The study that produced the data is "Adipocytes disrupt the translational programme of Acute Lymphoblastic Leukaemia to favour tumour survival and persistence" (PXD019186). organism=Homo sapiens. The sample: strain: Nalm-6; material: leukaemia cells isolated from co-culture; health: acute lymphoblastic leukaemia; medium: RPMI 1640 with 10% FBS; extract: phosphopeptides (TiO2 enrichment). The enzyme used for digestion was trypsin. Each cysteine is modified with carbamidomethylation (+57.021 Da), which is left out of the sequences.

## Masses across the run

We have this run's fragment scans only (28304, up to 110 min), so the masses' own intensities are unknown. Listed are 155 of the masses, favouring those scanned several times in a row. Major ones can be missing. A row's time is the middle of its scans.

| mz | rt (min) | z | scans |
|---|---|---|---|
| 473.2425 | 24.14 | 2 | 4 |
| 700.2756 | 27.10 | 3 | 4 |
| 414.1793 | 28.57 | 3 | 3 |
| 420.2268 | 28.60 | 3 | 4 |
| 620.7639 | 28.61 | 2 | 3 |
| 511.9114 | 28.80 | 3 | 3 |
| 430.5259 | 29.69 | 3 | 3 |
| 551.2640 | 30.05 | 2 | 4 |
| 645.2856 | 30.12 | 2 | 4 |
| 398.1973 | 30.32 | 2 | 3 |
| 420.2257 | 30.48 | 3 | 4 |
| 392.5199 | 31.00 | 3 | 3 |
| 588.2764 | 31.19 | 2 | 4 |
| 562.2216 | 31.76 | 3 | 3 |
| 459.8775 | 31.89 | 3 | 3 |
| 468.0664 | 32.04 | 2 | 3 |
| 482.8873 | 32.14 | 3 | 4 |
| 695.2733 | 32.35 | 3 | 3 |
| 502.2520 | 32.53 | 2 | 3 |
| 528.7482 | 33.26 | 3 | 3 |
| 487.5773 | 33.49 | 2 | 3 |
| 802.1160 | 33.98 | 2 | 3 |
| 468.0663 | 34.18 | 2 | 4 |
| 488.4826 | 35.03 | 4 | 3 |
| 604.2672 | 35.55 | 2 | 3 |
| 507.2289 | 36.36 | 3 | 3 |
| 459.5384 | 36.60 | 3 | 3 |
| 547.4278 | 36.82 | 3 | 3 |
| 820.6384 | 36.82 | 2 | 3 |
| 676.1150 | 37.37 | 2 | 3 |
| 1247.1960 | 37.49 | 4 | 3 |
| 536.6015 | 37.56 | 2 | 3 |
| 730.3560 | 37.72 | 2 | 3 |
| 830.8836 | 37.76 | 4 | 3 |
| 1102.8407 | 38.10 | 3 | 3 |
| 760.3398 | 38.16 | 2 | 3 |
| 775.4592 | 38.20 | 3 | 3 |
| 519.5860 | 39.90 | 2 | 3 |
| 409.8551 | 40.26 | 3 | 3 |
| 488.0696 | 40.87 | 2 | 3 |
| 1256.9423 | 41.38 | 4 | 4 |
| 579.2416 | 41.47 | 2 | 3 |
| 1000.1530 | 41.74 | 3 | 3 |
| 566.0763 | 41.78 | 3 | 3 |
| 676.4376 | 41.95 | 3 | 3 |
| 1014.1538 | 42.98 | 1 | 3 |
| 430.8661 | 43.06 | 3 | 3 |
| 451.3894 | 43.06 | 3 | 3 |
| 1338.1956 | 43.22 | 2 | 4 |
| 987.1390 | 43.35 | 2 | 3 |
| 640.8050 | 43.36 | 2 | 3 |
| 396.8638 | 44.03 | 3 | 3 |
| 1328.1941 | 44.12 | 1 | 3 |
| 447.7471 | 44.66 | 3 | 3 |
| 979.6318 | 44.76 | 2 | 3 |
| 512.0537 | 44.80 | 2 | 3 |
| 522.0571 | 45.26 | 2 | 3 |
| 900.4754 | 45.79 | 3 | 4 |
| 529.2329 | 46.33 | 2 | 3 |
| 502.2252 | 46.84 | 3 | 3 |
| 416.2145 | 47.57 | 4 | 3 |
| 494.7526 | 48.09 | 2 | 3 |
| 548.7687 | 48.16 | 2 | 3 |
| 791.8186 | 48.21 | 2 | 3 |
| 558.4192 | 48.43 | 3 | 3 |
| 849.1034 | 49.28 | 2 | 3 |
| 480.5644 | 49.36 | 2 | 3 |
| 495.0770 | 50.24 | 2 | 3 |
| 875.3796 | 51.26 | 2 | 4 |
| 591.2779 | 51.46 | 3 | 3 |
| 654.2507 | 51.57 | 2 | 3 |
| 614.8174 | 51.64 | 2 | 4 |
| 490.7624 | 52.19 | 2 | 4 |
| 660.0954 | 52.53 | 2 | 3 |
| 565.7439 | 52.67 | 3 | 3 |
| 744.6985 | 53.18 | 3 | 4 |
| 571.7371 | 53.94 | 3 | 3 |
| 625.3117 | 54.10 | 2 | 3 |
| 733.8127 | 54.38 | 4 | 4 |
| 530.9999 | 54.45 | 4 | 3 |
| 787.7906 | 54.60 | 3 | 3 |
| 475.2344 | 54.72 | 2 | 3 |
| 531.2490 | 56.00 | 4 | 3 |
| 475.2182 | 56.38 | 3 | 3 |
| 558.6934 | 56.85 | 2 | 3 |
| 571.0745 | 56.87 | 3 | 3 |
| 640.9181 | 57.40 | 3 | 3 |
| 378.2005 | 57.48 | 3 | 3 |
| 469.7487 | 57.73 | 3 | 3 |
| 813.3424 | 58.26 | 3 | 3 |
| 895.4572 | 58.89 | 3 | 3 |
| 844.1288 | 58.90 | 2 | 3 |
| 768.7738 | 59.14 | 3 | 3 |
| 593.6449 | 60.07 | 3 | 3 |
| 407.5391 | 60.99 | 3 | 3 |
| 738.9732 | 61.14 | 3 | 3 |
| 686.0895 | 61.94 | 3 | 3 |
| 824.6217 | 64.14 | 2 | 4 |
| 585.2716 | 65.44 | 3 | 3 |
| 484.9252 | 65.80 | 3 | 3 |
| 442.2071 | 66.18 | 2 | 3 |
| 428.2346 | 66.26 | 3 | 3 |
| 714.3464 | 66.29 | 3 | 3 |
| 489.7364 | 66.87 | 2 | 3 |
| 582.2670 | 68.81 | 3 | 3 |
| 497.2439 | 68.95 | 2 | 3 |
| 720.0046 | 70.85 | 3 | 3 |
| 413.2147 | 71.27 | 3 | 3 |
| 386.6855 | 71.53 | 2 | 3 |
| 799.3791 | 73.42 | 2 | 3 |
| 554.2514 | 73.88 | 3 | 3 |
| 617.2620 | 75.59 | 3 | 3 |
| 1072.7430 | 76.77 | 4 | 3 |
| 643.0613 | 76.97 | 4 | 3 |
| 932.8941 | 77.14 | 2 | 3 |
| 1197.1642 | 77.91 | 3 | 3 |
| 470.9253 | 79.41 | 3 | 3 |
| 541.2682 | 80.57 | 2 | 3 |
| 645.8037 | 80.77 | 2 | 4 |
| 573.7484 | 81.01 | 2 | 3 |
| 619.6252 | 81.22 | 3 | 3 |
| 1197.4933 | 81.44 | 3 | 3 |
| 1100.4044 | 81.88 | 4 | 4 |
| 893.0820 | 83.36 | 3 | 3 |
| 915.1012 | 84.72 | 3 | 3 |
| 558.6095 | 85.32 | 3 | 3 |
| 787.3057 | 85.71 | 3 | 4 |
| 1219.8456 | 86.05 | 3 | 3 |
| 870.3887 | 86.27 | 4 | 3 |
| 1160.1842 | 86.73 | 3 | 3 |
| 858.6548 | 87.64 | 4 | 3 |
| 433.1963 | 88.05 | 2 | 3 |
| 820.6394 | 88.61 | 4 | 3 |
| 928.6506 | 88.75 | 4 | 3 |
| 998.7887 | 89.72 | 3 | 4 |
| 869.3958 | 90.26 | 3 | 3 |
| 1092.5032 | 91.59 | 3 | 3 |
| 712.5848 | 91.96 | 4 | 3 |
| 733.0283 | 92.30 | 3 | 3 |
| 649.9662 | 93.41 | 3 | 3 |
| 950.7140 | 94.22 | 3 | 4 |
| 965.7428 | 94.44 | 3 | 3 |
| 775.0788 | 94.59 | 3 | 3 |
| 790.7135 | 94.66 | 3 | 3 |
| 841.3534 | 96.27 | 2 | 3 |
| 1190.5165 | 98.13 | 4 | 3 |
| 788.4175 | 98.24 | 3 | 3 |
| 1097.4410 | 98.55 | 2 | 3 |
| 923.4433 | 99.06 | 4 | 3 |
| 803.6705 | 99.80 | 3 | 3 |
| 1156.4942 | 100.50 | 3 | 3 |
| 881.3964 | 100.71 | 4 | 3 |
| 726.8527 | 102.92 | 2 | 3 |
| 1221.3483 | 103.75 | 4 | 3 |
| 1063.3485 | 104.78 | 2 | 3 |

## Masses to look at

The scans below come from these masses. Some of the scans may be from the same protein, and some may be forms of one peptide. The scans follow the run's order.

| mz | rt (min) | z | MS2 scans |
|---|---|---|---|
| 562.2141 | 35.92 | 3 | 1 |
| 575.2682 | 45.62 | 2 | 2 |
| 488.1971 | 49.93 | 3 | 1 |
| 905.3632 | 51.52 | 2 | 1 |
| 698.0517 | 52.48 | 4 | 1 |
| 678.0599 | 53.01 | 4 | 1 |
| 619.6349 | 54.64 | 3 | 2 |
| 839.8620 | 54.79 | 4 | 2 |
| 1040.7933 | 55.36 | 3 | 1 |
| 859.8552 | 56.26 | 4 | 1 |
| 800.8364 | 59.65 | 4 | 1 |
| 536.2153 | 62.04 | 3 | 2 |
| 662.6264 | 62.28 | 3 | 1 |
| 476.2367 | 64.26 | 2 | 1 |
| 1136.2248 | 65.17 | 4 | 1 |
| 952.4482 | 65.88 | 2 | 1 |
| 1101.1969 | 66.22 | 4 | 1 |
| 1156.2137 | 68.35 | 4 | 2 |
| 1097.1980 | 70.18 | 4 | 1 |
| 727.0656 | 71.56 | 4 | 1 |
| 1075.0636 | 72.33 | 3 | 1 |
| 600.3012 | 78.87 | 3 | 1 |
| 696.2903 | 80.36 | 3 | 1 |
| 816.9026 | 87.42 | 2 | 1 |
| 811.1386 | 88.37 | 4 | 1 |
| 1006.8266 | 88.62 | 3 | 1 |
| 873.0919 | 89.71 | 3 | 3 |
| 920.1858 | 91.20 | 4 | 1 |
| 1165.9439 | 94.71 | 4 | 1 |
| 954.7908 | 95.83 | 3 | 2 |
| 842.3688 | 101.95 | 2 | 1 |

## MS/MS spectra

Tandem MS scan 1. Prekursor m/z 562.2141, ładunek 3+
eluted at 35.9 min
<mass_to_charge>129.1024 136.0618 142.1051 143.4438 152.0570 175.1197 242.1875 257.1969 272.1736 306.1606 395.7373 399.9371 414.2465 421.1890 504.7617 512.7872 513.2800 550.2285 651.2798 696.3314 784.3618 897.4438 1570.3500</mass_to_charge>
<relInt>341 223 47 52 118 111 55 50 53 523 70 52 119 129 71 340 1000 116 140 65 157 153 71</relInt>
Candidate peptides:
1. KKS(ph)VGGDS(ph)DTEDMR 0.90
Ions assigned:
- 175.1197: y1
- 306.1606: y2
- 421.1890: y3
- 550.2285: y4
- 651.2798: y5
- 257.1969: b2
- 129.1024: b2^2+

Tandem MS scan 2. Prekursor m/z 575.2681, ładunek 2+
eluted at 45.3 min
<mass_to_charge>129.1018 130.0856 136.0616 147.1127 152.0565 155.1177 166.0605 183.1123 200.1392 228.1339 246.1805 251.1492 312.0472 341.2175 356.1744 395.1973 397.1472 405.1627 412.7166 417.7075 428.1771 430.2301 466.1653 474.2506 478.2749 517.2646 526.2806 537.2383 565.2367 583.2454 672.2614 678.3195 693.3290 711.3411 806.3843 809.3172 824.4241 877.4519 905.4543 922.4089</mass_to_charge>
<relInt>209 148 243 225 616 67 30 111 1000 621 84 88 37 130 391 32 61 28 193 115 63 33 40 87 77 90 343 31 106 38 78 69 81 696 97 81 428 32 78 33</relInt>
Candidate peptides:
1. NIIHGSDS(ph)VK 0.50
2. NIIHGS(ph)DSVK 0.50
Ions assigned, assuming the first:
- 147.1127: y1
- 246.1805: y2
- 672.2614: y6
- 809.3172: y7
- 405.1627: y7^2+
- 922.4089: y8
- 228.1339: b2
- 341.2175: b3
- 478.2749: b4
- 129.1018: y1-18
- 130.0856: y1-17
- 430.2301: y4-98
- 517.2646: y5-98
- 711.3411: y7-98
- 356.1744: y7-98^2+
- 824.4241: y8-98
- 412.7166: y8-98^2+
- 806.3843: b8-98
- 905.4543: b9-98
- 200.1392: a2
- 526.2806: prec-98^2+
- 251.1492: internal IH
- 397.1472: internal HGSD

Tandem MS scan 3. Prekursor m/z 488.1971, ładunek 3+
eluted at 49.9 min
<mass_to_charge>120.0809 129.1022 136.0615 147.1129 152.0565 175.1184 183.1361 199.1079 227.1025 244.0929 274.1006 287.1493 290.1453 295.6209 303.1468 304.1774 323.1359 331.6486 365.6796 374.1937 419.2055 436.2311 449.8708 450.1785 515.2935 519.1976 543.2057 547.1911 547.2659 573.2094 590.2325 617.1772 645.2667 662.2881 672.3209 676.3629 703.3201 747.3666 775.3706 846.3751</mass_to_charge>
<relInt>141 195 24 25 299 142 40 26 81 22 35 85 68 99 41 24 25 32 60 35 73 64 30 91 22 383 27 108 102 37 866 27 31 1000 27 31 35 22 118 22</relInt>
Candidate peptides:
1. FRDQDLAS(ph)CDR 0.99
Ions assigned:
- 175.1184: y1
- 290.1453: y2
- 450.1785: y3
- 617.1772: y4
- 304.1774: b2
- 419.2055: b3
- 547.2659: b4
- 662.2881: b5
- 331.6486: b5^2+
- 775.3706: b6
- 519.1976: y4-98
- 590.2325: y5-98
- 295.6209: y5-98^2+
- 703.3201: y6-98
- 287.1493: b2-17
- 645.2667: b5-17
- 323.1359: b5-17^2+
- 244.0929: internal DQ
- 120.0809: immonium F

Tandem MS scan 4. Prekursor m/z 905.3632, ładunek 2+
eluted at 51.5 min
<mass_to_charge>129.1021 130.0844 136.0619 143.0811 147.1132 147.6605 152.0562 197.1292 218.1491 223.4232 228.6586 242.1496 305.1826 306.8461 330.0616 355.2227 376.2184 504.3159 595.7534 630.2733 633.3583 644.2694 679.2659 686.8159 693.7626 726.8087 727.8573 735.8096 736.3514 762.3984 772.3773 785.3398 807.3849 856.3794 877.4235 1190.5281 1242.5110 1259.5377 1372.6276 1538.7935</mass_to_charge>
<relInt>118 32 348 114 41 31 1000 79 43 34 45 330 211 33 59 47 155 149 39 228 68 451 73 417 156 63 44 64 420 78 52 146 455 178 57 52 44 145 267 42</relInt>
Candidate peptides:
1. AAVLS(ph)DS(ph)EDEEKASAK 0.99
Ions assigned:
- 147.1132: y1
- 218.1491: y2
- 305.1826: y3
- 376.2184: y4
- 504.3159: y5
- 633.3583: y6
- 762.3984: y7
- 877.4235: y8
- 143.0811: b2
- 242.1496: b3
- 129.1021: y1-18
- 130.0844: y1-17
- 1190.5281: y11-98
- 595.7534: y11-98^2+
- 679.2659: y12-98^2+
- 735.8096: y13-98^2+
- 785.3398: y14-98^2+
- 856.3794: prec-98^2+

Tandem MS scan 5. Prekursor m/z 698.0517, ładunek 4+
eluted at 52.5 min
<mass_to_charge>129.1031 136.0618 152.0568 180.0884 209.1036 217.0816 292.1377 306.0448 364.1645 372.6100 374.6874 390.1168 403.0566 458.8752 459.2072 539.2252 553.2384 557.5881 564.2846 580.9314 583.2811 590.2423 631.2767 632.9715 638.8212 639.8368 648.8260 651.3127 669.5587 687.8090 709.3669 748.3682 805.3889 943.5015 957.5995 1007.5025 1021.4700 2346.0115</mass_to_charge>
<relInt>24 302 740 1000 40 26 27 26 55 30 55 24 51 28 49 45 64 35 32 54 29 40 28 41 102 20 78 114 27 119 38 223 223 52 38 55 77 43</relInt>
Candidate peptides:
1. GSHS(ph)PQRPQLHS(ph)PAQSEGPSSLCGK 0.60
2. GS(ph)HSPQRPQLHS(ph)PAQSEGPSSLCGK 0.20
3. GS(ph)HS(ph)PQRPQLHSPAQSEGPSSLCGK 0.10
Ions assigned, assuming the first:
- 364.1645: y3
- 564.2846: y5
- 651.3127: y6
- 748.3682: y7
- 374.6874: y7^2+
- 805.3889: y8
- 1021.4700: y10
- 590.2423: b15^3+
- 129.1031: y1-18
- 459.2072: y9-17^2+
- 687.8090: b12-98^2+

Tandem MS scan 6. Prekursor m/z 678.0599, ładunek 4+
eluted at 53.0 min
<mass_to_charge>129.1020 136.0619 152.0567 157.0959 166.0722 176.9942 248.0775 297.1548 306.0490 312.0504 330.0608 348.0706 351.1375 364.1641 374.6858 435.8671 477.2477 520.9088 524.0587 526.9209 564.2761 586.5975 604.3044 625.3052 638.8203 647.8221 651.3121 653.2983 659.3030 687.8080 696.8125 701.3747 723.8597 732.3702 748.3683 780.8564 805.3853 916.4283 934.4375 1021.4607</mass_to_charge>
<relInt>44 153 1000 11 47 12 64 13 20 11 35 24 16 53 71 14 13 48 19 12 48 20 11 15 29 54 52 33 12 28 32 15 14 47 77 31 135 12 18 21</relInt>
Candidate peptides:
1. GSHS(ph)PQRPQLHSPAQSEGPSSLCGK 0.80
2. GS(ph)HSPQRPQLHSPAQSEGPSSLCGK 0.15
Ions assigned, assuming the first:
- 364.1641: y3
- 477.2477: y4
- 564.2761: y5
- 651.3121: y6
- 748.3683: y7
- 374.6858: y7^2+
- 805.3853: y8
- 934.4375: y9
- 1021.4607: y10
- 659.3030: y13^2+
- 653.2983: b11^2+
- 435.8671: b11^3+
- 696.8125: b12^2+
- 780.8564: b14^2+
- 520.9088: b14^3+
- 129.1020: y1-18
- 916.4283: y9-18
- 351.1375: b4-98
- 604.3044: b11-98^2+
- 647.8221: b12-98^2+
- 687.8080: b12-18^2+
- 297.1548: internal PAQ

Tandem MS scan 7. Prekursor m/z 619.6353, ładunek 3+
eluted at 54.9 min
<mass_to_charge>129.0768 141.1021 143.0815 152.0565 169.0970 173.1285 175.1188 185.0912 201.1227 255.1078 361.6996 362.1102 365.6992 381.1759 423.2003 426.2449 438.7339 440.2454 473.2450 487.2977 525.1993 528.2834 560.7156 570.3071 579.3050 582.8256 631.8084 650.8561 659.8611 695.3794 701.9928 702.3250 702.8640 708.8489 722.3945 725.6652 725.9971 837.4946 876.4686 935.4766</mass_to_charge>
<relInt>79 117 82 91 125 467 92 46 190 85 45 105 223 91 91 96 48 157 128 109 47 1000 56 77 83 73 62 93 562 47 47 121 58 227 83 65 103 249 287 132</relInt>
Candidate peptides:
1. AGGSPAPGPETPAIS(ph)PSKR 0.90
Ions assigned:
- 175.1188: y1
- 487.2977: y4
- 935.4766: y8
- 631.8084: y11^2+
- 708.8489: y13^2+
- 837.4946: y8-98
- 582.8256: y11-98^2+
- 659.8611: y13-98^2+
- 695.3794: y14-98^2+
- 255.1078: b4-18
- 423.2003: b6-18
- 381.1759: internal PGPE

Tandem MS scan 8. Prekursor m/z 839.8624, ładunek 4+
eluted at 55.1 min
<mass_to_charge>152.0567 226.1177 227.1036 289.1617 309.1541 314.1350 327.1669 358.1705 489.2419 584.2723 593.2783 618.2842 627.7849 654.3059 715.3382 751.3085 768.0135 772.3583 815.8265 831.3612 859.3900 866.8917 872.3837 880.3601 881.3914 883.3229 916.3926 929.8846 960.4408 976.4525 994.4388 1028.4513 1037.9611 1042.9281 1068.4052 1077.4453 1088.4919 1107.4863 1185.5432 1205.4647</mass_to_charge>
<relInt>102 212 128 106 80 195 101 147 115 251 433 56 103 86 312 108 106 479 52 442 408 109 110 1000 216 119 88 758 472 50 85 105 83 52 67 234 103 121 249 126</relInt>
Candidate peptides:
1. RSS(ph)EEVDGQHPAQEEVPESPQTSGPEAENR 0.50
2. RS(ph)SEEVDGQHPAQEEVPESPQTSGPEAENR 0.50
Ions assigned, assuming the first:
- 289.1617: y2
- 489.2419: y4
- 618.2842: y5
- 715.3382: y6
- 358.1705: y6^2+
- 772.3583: y7
- 859.3900: y8
- 960.4408: y9
- 1088.4919: y10
- 1185.5432: y11
- 593.2783: y11^2+
- 883.3229: b7
- 1068.4052: b9
- 1205.4647: b10
- 751.3085: b13^2+
- 815.8265: b14^2+
- 880.3601: b15^2+
- 929.8846: b16^2+
- 1042.9281: b18^2+
- 584.2723: y11-18^2+
- 627.7849: y12-18^2+
- 1107.4863: b10-98
- 831.3612: b15-98^2+
- 1077.4453: b19-18^2+
- 226.1177: internal PQ
- 227.1036: internal PE
- 309.1541: internal PQT-18
- 314.1350: internal PES
- 327.1669: internal PQT
- 654.3059: internal PAQEEV

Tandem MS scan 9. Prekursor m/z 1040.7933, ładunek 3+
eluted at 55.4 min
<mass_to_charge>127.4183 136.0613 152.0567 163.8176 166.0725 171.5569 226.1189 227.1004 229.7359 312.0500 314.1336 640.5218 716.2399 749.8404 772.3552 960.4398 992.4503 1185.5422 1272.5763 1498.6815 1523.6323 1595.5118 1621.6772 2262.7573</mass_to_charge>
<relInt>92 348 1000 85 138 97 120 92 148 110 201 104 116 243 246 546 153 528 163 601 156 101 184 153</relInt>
Candidate peptides:
1. SSEEVDGQHPAQEEVPESPQTSGPEAENR 0.90
Ions assigned:
- 772.3552: y7
- 960.4398: y9
- 1185.5422: y11
- 1272.5763: y12
- 1498.6815: y14
- 749.8404: y14^2+
- 992.4503: y18^2+
- 1523.6323: b14
- 226.1189: internal PQ
- 227.1004: internal PE
- 314.1336: internal PES

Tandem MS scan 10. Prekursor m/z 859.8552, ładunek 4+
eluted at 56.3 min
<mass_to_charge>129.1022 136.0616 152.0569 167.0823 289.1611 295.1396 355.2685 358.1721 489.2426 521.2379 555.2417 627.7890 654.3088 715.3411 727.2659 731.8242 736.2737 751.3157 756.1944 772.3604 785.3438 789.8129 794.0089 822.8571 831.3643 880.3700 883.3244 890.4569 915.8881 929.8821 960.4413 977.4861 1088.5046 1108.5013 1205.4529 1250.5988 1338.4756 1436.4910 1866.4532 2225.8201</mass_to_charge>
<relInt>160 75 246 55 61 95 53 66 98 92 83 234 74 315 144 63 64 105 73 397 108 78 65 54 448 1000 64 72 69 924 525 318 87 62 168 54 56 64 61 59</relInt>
Candidate peptides:
1. RSS(ph)EEVDGQHPAQEEVPES(ph)PQTSGPEAENR 0.45
2. RS(ph)SEEVDGQHPAQEEVPES(ph)PQTSGPEAENR 0.45
Ions assigned, assuming the first:
- 289.1611: y2
- 489.2426: y4
- 715.3411: y6
- 358.1721: y6^2+
- 772.3604: y7
- 960.4413: y9
- 1088.5046: y10
- 789.8129: y14^2+
- 883.3244: b7
- 1205.4529: b10
- 751.3157: b13^2+
- 929.8821: b16^2+
- 627.7890: y12-98^2+
- 785.3438: b7-98
- 831.3643: b15-98^2+
- 555.2417: internal PAQEE
- 654.3088: internal PAQEEV

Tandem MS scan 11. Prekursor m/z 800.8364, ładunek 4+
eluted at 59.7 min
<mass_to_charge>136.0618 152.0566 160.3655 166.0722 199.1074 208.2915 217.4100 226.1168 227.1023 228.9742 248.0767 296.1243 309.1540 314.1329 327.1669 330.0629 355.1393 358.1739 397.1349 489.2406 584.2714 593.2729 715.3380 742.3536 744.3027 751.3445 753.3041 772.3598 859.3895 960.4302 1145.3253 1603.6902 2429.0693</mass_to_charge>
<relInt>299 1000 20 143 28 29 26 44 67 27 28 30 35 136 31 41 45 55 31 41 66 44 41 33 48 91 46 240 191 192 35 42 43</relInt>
Candidate peptides:
1. S(ph)SEEVDGQHPAQEEVPESPQTSGPEAENR 0.40
2. SS(ph)EEVDGQHPAQEEVPESPQTSGPEAENR 0.35
3. SSEEVDGQHPAQEEVPES(ph)PQTSGPEAENR 0.15
Ions assigned, assuming the first:
- 489.2406: y4
- 715.3380: y6
- 358.1739: y6^2+
- 772.3598: y7
- 859.3895: y8
- 960.4302: y9
- 593.2729: y11^2+
- 584.2714: y11-18^2+
- 753.3041: b14-98^2+
- 296.1243: internal PES-18
- 309.1540: internal PQT-18
- 314.1329: internal PES
- 327.1669: internal PQT

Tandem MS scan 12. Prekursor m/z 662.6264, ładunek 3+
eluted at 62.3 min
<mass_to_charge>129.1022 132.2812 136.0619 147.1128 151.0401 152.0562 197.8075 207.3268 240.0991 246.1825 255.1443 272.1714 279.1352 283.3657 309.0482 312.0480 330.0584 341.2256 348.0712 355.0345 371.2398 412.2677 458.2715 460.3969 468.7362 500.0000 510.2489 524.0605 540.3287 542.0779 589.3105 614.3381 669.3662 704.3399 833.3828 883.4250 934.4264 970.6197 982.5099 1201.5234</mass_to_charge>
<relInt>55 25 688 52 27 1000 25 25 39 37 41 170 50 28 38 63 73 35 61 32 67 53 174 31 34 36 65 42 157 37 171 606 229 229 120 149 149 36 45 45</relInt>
Candidate peptides:
1. RLAAQES(ph)SETEDMSVPR 0.50
2. RLAAQESS(ph)ETEDMSVPR 0.45
Ions assigned, assuming the first:
- 272.1714: y2
- 371.2398: y3
- 458.2715: y4
- 589.3105: y5
- 704.3399: y6
- 833.3828: y7
- 934.4264: y8
- 341.2256: b3
- 412.2677: b4
- 540.3287: b5
- 669.3662: b6
- 255.1443: y2-17

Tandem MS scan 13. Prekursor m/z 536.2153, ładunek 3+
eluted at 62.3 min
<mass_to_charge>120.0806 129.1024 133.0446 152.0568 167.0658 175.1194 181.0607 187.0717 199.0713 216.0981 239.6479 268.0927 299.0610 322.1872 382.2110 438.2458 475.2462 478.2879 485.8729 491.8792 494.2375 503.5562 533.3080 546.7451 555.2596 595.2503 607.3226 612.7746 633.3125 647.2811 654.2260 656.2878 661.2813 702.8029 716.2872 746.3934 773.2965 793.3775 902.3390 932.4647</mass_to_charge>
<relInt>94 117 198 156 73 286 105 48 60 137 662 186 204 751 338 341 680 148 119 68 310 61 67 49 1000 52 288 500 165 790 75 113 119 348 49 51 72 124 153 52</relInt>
Candidate peptides: unidentified

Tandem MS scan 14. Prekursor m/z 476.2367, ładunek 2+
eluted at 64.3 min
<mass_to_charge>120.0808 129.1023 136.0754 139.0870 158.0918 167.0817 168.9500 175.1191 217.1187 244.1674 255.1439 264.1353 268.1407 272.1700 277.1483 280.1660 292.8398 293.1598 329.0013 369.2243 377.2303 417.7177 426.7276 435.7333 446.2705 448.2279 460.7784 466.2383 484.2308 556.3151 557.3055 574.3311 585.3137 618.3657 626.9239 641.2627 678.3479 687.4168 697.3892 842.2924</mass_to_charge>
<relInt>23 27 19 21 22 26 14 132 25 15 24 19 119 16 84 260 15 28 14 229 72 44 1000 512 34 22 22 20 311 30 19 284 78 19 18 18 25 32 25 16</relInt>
Candidate peptides:
1. KS(ph)VSTPPR 0.70
2. VKS(ph)STPPR 0.15
Ions assigned, assuming the first:
- 175.1191: y1
- 272.1700: y2
- 369.2243: y3
- 557.3055: y5
- 158.0918: y1-17
- 255.1439: y2-17

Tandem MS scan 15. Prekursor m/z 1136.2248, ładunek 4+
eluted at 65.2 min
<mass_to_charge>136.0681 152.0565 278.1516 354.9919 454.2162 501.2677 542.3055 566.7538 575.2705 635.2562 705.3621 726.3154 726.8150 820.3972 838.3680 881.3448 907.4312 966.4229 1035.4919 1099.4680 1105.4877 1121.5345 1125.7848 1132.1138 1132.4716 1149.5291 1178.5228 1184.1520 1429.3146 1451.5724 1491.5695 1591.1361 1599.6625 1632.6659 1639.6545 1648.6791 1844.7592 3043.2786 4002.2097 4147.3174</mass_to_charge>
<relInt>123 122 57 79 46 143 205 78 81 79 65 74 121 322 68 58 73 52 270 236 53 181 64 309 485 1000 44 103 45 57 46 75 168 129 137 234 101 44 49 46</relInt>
Candidate peptides:
1. RQSGLYDSQNPPTVNNCAQDRES(ph)PDGSYTEEQSQESEMK 0.75
2. RQSGLYDSQNPPT(ph)VNNCAQDRESPDGSYTEEQSQESEMK 0.10
3. anything else 0.15
Ions assigned, assuming the first:
- 278.1516: y2
- 838.3680: y7
- 966.4229: y8
- 1632.6659: y14
- 1844.7592: y16
- 1648.6791: y28^2+
- 542.3055: b5
- 705.3621: b6
- 820.3972: b7
- 907.4312: b8
- 454.2162: b8^2+
- 1035.4919: b9
- 1149.5291: b10
- 575.2705: b10^2+
- 1491.5695: y25-17^2+
- 1591.1361: y27-18^2+
- 1599.6625: y28-98^2+
- 1639.6545: y28-18^2+
- 566.7538: b10-17^2+
- 1121.5345: a10

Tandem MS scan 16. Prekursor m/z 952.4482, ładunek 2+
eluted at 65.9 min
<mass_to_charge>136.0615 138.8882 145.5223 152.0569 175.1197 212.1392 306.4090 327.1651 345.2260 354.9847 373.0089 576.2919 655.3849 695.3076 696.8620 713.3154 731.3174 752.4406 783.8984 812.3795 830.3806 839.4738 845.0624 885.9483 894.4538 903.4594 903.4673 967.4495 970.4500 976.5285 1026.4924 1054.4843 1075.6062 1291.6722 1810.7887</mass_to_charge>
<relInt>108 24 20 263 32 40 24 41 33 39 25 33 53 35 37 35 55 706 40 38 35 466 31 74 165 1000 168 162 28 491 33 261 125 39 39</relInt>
Candidate peptides:
1. GS(ph)ISSTSEVHSPPNVGLR 0.85
2. GSIS(ph)STSEVHSPPNVGLR 0.10
Ions assigned, assuming the first:
- 175.1197: y1
- 345.2260: y3
- 655.3849: y6
- 752.4406: y7
- 839.4738: y8
- 976.5285: y9
- 1075.6062: y10
- 1291.6722: y12
- 696.8620: y13^2+
- 783.8984: y15^2+
- 327.1651: b4-98
- 731.3174: b8-98
- 830.3806: b9-98
- 967.4495: b10-98
- 1054.4843: b11-98
- 903.4594: prec-98^2+

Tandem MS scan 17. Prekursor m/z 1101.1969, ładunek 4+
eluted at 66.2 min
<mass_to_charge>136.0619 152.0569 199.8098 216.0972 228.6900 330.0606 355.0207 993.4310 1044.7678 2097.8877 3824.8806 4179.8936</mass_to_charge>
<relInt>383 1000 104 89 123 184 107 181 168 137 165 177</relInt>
Candidate peptides:
1. QSGLYDSQNPPTVNNCAQDRES(ph)PDGSYTEEQSQESEM(ox)K 0.25
2. QSGLYDSQNPPTVNNCAQDRESPDGSYTEEQSQES(ph)EM(ox)K 0.05
3. QSGLYDSQNPPTVNNCAQDRESPDGSYTEEQS(ph)QESEM(ox)K 0.05
4. QSGLYDSQNPPTVNNCAQDRESPDGS(ph)YTEEQSQESEM(ox)K 0.05
5. anything else 0.60
Ions assigned, assuming the first:
- 216.0972: b2
- 993.4310: b9

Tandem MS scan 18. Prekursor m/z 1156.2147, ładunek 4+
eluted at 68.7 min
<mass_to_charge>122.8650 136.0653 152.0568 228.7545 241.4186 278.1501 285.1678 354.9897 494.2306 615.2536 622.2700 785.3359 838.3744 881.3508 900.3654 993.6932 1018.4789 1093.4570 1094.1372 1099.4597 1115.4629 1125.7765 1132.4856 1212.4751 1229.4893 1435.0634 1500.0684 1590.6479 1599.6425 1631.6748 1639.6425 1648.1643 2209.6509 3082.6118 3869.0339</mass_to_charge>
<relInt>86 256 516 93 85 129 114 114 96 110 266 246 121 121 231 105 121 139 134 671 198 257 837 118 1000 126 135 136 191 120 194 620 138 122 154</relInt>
Candidate peptides:
1. RQS(ph)GLYDSQNPPTVNNCAQDRES(ph)PDGSYTEEQSQESEMK 0.25
2. RQSGLY(ph)DSQNPPTVNNCAQDRES(ph)PDGSYTEEQSQESEMK 0.20
3. RQS(ph)GLYDSQNPPTVNNCAQDRESPDGSY(ph)TEEQSQESEMK 0.10
4. RQSGLY(ph)DSQNPPTVNNCAQDRESPDGSY(ph)TEEQSQESEMK 0.10
5. anything else 0.35
Ions assigned, assuming the first:
- 278.1501: y2
- 494.2306: y4
- 838.3744: y7
- 1500.0684: y25^2+
- 1099.4597: y28^3+
- 1212.4751: y31^3+
- 285.1678: b2
- 622.2700: b5
- 785.3359: b6
- 900.3654: b7
- 1115.4629: b9
- 1229.4893: b10
- 615.2536: b10^2+
- 1599.6425: y28-98^2+
- 1639.6425: y28-18^2+
- 1648.1643: y29-98^2+

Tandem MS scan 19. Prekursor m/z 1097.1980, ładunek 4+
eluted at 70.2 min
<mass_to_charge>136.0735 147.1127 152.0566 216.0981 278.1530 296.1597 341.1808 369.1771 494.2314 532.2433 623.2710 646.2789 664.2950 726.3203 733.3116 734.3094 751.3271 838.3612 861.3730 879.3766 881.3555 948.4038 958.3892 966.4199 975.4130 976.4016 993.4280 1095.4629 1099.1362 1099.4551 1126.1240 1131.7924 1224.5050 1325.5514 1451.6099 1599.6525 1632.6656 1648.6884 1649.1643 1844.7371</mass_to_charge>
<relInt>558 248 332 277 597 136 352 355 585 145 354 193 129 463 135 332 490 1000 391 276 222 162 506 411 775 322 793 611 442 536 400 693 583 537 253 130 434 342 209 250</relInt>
Candidate peptides:
1. QSGLYDSQNPPTVNNCAQDRES(ph)PDGSYTEEQSQESEMK 0.80
2. QSGLYDSQNPPT(ph)VNNCAQDRESPDGSYTEEQSQESEMK 0.05
3. anything else 0.15
Ions assigned, assuming the first:
- 147.1127: y1
- 278.1530: y2
- 494.2314: y4
- 623.2710: y5
- 838.3612: y7
- 966.4199: y8
- 1095.4629: y9
- 1224.5050: y10
- 1325.5514: y11
- 1632.6656: y14
- 1844.7371: y16
- 1131.7924: y29^3+
- 216.0981: b2
- 664.2950: b6
- 751.3271: b7
- 879.3766: b8
- 993.4280: b9
- 948.4038: y8-18
- 1599.6525: y28-98^2+
- 369.1771: b4-17
- 532.2433: b5-17
- 646.2789: b6-18
- 733.3116: b7-18
- 861.3730: b8-18
- 975.4130: b9-18
- 976.4016: b9-17
- 296.1597: internal PPT
- 136.0735: immonium Y

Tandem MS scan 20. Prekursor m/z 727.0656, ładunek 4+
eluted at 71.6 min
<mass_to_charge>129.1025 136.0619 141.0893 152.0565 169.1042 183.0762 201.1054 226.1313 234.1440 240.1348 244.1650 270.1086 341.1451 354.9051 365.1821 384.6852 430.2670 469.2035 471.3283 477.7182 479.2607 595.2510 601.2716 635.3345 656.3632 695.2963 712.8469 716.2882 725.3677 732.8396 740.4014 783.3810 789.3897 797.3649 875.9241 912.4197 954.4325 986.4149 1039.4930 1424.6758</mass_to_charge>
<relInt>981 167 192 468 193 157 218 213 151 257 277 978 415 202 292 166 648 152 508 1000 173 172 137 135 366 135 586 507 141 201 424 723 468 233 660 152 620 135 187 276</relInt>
Candidate peptides:
1. KTAHNSEADLEESFNEHELEPSS(ph)PK 0.50
2. KTAHNSEADLEESFNEHELEPS(ph)SPK 0.10
3. anything else 0.40
Ions assigned, assuming the first:
- 244.1650: y2
- 595.2510: y5
- 384.6852: b7^2+
- 954.4325: b9
- 477.7182: b9^2+
- 129.1025: y1-18
- 469.2035: b9-17^2+

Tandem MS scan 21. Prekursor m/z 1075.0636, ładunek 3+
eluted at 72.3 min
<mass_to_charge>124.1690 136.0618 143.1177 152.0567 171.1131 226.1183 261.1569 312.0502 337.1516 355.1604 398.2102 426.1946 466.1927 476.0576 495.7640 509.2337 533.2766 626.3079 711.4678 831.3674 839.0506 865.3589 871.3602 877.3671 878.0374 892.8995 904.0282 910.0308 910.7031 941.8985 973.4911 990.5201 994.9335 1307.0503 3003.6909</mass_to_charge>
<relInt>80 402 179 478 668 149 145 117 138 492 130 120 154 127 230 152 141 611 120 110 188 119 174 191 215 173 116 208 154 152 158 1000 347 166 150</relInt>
Candidate peptides:
1. VAEPGAEAT(ph)S(ph)S(ph)TGEESGS(ph)EHPPAVPMHNK 0.15
2. VAEPGAEAT(ph)S(ph)S(ph)TGEES(ph)GSEHPPAVPMHNK 0.10
3. VAEPGAEAT(ph)S(ph)ST(ph)GEESGS(ph)EHPPAVPMHNK 0.05
4. anything else 0.70
Ions assigned, assuming the first:
- 261.1569: y2
- 398.2102: y3
- 626.3079: y5
- 990.5201: y9
- 495.7640: y9^2+
- 941.8985: y17^2+
- 171.1131: b2
- 973.4911: y9-17
- 892.8995: y17-98^2+
- 143.1177: a2
- 226.1183: internal PGA
- 355.1604: internal AEPG

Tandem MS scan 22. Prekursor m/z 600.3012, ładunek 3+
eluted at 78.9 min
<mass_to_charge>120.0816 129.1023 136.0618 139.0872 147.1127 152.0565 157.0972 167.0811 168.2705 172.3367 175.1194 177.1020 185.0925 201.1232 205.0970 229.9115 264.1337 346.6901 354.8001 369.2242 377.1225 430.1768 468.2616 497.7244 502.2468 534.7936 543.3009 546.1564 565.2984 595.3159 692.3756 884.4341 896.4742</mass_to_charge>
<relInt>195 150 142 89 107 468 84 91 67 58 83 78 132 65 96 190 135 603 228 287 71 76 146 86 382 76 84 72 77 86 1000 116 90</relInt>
Candidate peptides:
1. SPS(ph)PPLPTHIPPEPPR 0.60
2. S(ph)PSPPLPTHIPPEPPR 0.20
3. SPSPPLPT(ph)HIPPEPPR 0.10
Ions assigned, assuming the first:
- 175.1194: y1
- 369.2242: y3
- 595.3159: y5
- 692.3756: y6
- 346.6901: y6^2+
- 185.0925: b2
- 497.7244: b9^2+
- 167.0811: b2-18
- 896.4742: b9-98
- 157.0972: a2

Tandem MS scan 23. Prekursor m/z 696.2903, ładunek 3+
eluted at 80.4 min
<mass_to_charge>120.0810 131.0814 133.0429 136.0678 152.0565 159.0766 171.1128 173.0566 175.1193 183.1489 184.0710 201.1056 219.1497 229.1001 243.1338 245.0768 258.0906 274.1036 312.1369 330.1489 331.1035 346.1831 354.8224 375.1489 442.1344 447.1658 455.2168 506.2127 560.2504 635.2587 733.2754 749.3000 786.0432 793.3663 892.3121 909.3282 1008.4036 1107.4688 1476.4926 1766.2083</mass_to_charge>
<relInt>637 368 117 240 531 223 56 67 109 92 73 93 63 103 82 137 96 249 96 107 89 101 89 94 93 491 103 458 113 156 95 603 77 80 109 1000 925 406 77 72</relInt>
Candidate peptides:
1. SADEPMTTFVVCNECGNR 0.99
Ions assigned:
- 175.1193: y1
- 346.1831: y3
- 506.2127: y4
- 635.2587: y5
- 749.3000: y6
- 375.1489: y6^2+
- 909.3282: y7
- 1008.4036: y8
- 1107.4688: y9
- 159.0766: b2
- 274.1036: b3
- 892.3121: y7-17
- 131.0814: a2
- 201.1056: internal PM-28
- 229.1001: internal PM
- 245.0768: internal DE
- 312.1369: internal PMT-18
- 330.1489: internal PMT
- 120.0810: immonium F
- 133.0429: immonium C(cam)

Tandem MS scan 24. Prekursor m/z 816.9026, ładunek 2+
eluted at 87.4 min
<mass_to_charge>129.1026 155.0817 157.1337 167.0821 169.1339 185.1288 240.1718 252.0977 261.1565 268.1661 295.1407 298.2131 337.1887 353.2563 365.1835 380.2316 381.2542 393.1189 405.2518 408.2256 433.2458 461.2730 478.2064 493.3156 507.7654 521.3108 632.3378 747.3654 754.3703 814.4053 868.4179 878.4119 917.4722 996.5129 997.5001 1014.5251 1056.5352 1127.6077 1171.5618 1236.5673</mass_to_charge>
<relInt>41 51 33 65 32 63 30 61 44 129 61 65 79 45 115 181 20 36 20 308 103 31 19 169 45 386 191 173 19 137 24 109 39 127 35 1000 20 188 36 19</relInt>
Candidate peptides: no confident match

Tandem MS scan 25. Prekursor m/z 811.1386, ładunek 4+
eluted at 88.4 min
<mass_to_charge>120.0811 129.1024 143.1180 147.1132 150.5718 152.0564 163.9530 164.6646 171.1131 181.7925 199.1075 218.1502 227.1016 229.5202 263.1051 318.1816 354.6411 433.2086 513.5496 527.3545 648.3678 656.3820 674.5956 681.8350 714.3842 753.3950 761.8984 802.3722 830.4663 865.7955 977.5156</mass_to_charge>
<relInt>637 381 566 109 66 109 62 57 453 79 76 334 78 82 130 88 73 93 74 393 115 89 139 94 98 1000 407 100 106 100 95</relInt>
Candidate peptides:
1. VAFDPEQKPLHGVLKT(ph)PTSS(ph)PASS(ph)PLVAK 0.25
2. VAFDPEQKPLHGVLKTPTS(ph)S(ph)PASS(ph)PLVAK 0.15
3. VAFDPEQKPLHGVLKTPTSS(ph)PAS(ph)S(ph)PLVAK 0.10
4. VAFDPEQKPLHGVLKT(ph)PTS(ph)SPASS(ph)PLVAK 0.05
5. anything else 0.45
Ions assigned, assuming the first:
- 147.1132: y1
- 218.1502: y2
- 527.3545: y5
- 171.1131: b2
- 318.1816: b3
- 433.2086: b4
- 830.4663: b15^2+
- 129.1024: y1-18
- 143.1180: a2
- 199.1075: internal PT
- 227.1016: internal PE
- 263.1051: internal FD
- 120.0811: immonium F

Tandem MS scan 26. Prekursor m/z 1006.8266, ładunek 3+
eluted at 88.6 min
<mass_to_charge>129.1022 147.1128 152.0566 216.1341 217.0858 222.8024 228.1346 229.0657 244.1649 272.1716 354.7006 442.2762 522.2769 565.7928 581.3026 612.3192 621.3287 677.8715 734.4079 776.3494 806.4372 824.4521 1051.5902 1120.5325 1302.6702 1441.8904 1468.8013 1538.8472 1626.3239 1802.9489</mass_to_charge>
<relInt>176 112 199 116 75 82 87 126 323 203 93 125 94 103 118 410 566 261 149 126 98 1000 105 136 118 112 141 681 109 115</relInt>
Candidate peptides:
1. RKADTTTPTPTAILAPGS(ph)PAS(ph)PPGSLEPK 0.90
Ions assigned:
- 147.1128: y1
- 244.1649: y2
- 824.4521: y8
- 621.3287: b12^2+
- 677.8715: b13^2+
- 734.4079: b14^2+
- 1538.8472: b15
- 129.1022: y1-18
- 806.4372: y8-18
- 612.3192: b12-18^2+

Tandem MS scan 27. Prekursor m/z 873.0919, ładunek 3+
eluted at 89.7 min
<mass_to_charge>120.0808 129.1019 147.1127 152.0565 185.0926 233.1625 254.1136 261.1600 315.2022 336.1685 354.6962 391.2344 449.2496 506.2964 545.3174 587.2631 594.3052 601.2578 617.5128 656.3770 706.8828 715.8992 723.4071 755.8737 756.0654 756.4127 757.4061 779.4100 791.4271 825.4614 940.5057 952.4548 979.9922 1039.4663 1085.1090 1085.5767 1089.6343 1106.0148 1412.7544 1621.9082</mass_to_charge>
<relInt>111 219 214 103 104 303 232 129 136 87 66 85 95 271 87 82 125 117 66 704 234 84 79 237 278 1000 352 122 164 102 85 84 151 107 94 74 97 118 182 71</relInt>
Candidate peptides:
1. SPS(ph)PPLPTHIPPEPPRT(ph)PPFPAK 0.80
2. S(ph)PSPPLPTHIPPEPPRT(ph)PPFPAK 0.10
Ions assigned, assuming the first:
- 147.1127: y1
- 315.2022: y3
- 656.3770: y6
- 594.3052: y10^2+
- 755.8737: y13^2+
- 979.9922: y17^2+
- 756.0654: y20^3+
- 185.0926: b2
- 129.1019: y1-18
- 1089.6343: y10-98
- 545.3174: y10-98^2+
- 1412.7544: y13-98
- 706.8828: y13-98^2+
- 254.1136: b3-98
- 336.1685: internal PTH
- 449.2496: internal LPTH
- 506.2964: internal PPLPT
- 120.0808: immonium F

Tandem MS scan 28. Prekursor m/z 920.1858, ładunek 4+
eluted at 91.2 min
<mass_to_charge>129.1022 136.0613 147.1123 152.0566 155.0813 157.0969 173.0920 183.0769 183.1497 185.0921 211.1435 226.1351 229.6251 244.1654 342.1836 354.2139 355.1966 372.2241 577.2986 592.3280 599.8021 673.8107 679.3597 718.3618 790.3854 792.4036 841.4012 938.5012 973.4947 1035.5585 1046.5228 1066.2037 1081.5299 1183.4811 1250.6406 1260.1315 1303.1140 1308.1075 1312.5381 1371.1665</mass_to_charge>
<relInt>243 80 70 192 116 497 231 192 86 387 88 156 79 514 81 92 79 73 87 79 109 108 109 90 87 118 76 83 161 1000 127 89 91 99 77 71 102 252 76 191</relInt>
Candidate peptides:
1. EAPSPLMIHSPQMSQFQSLTHQS(ph)PPQQNVQPK 0.45
2. EAPSPLMIHSPQMSQFQSLT(ph)HQSPPQQNVQPK 0.20
3. EAPSPLMIHSPQMSQFQS(ph)LTHQSPPQQNVQPK 0.15
4. anything else 0.20
Ions assigned, assuming the first:
- 147.1123: y1
- 244.1654: y2
- 372.2241: y3
- 938.5012: y8
- 1035.5585: y9
- 841.4012: y14^2+
- 1308.1075: y22^2+
- 129.1022: y1-18
- 354.2139: y3-18
- 355.1966: y3-17
- 973.4947: y17-98^2+
- 1371.1665: y24-98^2+
- 183.0769: b2-18
- 577.2986: b6-18
- 173.0920: a2
- 157.0969: internal PS-28
- 183.1497: internal PL-28
- 185.0921: internal PS
- 211.1435: internal PL
- 342.1836: internal PLM
- 592.3280: internal PLMIH
- 679.3597: internal PLMIHS

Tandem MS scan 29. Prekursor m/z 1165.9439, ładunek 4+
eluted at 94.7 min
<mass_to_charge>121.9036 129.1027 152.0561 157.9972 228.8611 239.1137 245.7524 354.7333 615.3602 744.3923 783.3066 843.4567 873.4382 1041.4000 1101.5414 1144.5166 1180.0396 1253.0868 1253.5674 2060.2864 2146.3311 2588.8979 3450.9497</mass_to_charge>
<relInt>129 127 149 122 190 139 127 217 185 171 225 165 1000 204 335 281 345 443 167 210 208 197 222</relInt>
Candidate peptides:
1. HTTQMS(ph)DEEEDDDGCDLFADS(ph)EKEEEDIEDIEENTRPK 0.35
2. HTT(ph)QMSDEEEDDDGCDLFADS(ph)EKEEEDIEDIEENTRPK 0.25
3. anything else 0.40
Ions assigned, assuming the first:
- 615.3602: y5
- 744.3923: y6
- 873.4382: y7
- 1101.5414: y9
- 239.1137: b2
- 129.1027: y1-18
- 1253.0868: y21-98^2+
- 783.3066: b7-98
- 1041.4000: b9-98

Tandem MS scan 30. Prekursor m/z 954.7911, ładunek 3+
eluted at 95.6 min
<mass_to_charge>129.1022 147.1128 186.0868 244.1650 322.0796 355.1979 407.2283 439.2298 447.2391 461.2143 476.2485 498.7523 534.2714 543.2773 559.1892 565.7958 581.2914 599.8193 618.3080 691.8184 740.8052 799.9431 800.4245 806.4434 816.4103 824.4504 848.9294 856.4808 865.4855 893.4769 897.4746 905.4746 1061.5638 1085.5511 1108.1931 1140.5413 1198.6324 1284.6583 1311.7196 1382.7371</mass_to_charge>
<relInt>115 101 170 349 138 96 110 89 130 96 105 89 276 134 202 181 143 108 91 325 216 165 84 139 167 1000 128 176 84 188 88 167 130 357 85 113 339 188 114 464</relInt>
Compared with scan 26, this peptide measures about 156.11 Da lighter. Shared peaks include scan 26's y1, y2 and y8. Shifted by that mass, divided by the ion's charge: scan 26's b12^2+ to 543.2773 (b11^2+ here), b13^2+ to 599.8193 (b12^2+ here).
Candidate peptides:
1. KADTTTPTPTAILAPGS(ph)PAS(ph)PPGSLEPK 0.90
Ions assigned:
- 147.1128: y1
- 244.1650: y2
- 824.4504: y8
- 740.8052: y14^2+
- 618.3080: b6
- 816.4103: b8
- 1085.5511: b11
- 543.2773: b11^2+
- 1198.6324: b12
- 599.8193: b12^2+
- 1311.7196: b13
- 129.1022: y1-18
- 355.1979: y3-18
- 806.4434: y8-18
- 893.4769: y9-98
- 447.2391: y9-98^2+
- 1061.5638: y11-98
- 691.8184: y14-98^2+
- 498.7523: b10-18^2+
- 534.2714: b11-18^2+
- 322.0796: internal PGS(ph)
- 581.2914: internal PPGSLE

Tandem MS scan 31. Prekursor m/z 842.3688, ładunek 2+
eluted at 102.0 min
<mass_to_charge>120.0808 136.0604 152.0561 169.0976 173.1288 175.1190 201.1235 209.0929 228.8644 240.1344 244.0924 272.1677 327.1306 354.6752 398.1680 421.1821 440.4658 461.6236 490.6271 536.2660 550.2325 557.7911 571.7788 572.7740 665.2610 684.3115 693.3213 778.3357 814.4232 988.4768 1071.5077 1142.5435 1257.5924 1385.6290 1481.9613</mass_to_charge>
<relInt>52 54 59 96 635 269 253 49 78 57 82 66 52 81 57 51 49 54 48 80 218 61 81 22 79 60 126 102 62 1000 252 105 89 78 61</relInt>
Candidate peptides:
1. SIAGDAT(ph)PLLDEMDR 0.99
Ions assigned:
- 175.1190: y1
- 421.1821: y3
- 550.2325: y4
- 665.2610: y5
- 778.3357: y6
- 988.4768: y8
- 201.1235: b2
- 1071.5077: y9-98
- 536.2660: y9-98^2+
- 1142.5435: y10-98
- 571.7788: y10-98^2+
- 1257.5924: y11-98
- 1385.6290: y13-98
- 693.3213: y13-98^2+
- 173.1288: a2
- 244.0924: internal AGD

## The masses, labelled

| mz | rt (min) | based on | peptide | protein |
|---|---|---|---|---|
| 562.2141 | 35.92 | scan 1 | KKS(ph)VGGDS(ph)DTEDMR | TASOR |
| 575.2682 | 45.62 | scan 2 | NIIHGSDS(ph)VK (site uncertain) | NME2 (or a close relative) |
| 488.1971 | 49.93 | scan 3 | FRDQDLAS(ph)CDR | LUC7L2 |
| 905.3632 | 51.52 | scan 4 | AAVLS(ph)DS(ph)EDEEKASAK | IWS1 |
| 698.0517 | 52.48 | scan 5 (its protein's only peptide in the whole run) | GSHS(ph)PQRPQLHS(ph)PAQSEGPSSLCGK (site uncertain) | ZBTB48 (rests on one peptide) |
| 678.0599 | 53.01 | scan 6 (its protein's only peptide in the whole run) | GSHS(ph)PQRPQLHSPAQSEGPSSLCGK (site uncertain) | ZBTB48 (rests on one peptide) |
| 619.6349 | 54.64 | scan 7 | AGGSPAPGPETPAIS(ph)PSKR | DUT |
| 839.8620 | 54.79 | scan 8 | RSS(ph)EEVDGQHPAQEEVPESPQTSGPEAENR (site uncertain) | RCSD1 |
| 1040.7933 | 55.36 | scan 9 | SSEEVDGQHPAQEEVPESPQTSGPEAENR | RCSD1 |
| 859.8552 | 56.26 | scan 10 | RSS(ph)EEVDGQHPAQEEVPES(ph)PQTSGPEAENR (site uncertain) | RCSD1 |
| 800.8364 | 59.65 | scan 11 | S(ph)SEEVDGQHPAQEEVPESPQTSGPEAENR (site uncertain) | RCSD1 |
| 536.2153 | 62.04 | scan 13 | no label | - |
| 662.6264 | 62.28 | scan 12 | RLAAQES(ph)SETEDMSVPR (site uncertain) | WASHC2A |
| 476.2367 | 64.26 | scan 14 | KS(ph)VSTPPR (uncertain) | EXO1, if the peptide is right |
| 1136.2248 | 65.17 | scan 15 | RQSGLYDSQNPPTVNNCAQDRES(ph)PDGSYTEEQSQESEMK (site uncertain) | FNBP1 |
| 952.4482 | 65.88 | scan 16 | GS(ph)ISSTSEVHSPPNVGLR (site uncertain) | PHIP |
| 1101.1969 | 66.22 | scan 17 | QSGLYDSQNPPTVNNCAQDRES(ph)PDGSYTEEQSQESEM(ox)K (only a guess) | FNBP1, if the peptide is right |
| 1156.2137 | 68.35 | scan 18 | RQS(ph)GLYDSQNPPTVNNCAQDRES(ph)PDGSYTEEQSQESEMK (only a guess) | FNBP1, if the peptide is right |
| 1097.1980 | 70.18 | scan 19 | QSGLYDSQNPPTVNNCAQDRES(ph)PDGSYTEEQSQESEMK (site uncertain) | FNBP1 |
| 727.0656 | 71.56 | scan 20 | KTAHNSEADLEESFNEHELEPSS(ph)PK (only a guess) | PHF6, if the peptide is right |
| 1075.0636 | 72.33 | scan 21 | VAEPGAEAT(ph)S(ph)S(ph)TGEESGS(ph)EHPPAVPMHNK (only a guess) | RRP1B, if the peptide is right |
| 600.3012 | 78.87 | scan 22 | SPS(ph)PPLPTHIPPEPPR (site uncertain) | PHACTR4 |
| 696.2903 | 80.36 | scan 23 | SADEPMTTFVVCNECGNR | TCEA1 |
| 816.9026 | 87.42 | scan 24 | no label | - |
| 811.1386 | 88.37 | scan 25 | VAFDPEQKPLHGVLKT(ph)PTSS(ph)PASS(ph)PLVAK (only a guess) | RRP1B, if the peptide is right |
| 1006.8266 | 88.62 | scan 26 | RKADTTTPTPTAILAPGS(ph)PAS(ph)PPGSLEPK | BRD2 |
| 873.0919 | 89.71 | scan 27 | SPS(ph)PPLPTHIPPEPPRT(ph)PPFPAK (site uncertain) | PHACTR4 |
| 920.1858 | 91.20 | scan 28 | EAPSPLMIHSPQMSQFQSLTHQS(ph)PPQQNVQPK (site uncertain) | BRD4 |
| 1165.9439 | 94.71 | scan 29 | HTTQMS(ph)DEEEDDDGCDLFADS(ph)EKEEEDIEDIEENTRPK (only a guess) | WASHC2A (or a close relative), if the peptide is right |
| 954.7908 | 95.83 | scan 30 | KADTTTPTPTAILAPGS(ph)PAS(ph)PPGSLEPK | BRD2 |
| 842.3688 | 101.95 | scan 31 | SIAGDAT(ph)PLLDEMDR | SUPT6H |

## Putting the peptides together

- Scans 8, 9, 10 and 11: 2 peptides of CapZ-interacting protein (RCSD1, Q6JBY9). These scans cover residues 266-295 of its 416 residues.
- Scans 15 and 19: 2 peptides of Formin-binding protein 1 (FNBP1, Q96RU3). These scans cover residues 495-533 of its 617 residues. Scans 17 and 18 may belong here too.
- Scans 22 and 27: 2 peptides of Phosphatase and actin regulator 4 (PHACTR4, Q8IZ21). These scans cover residues 342-364 of its 702 residues.
- Scans 26 and 30: 2 peptides of Bromodomain-containing protein 2 (BRD2, P25440). These scans cover residues 281-309 of its 801 residues.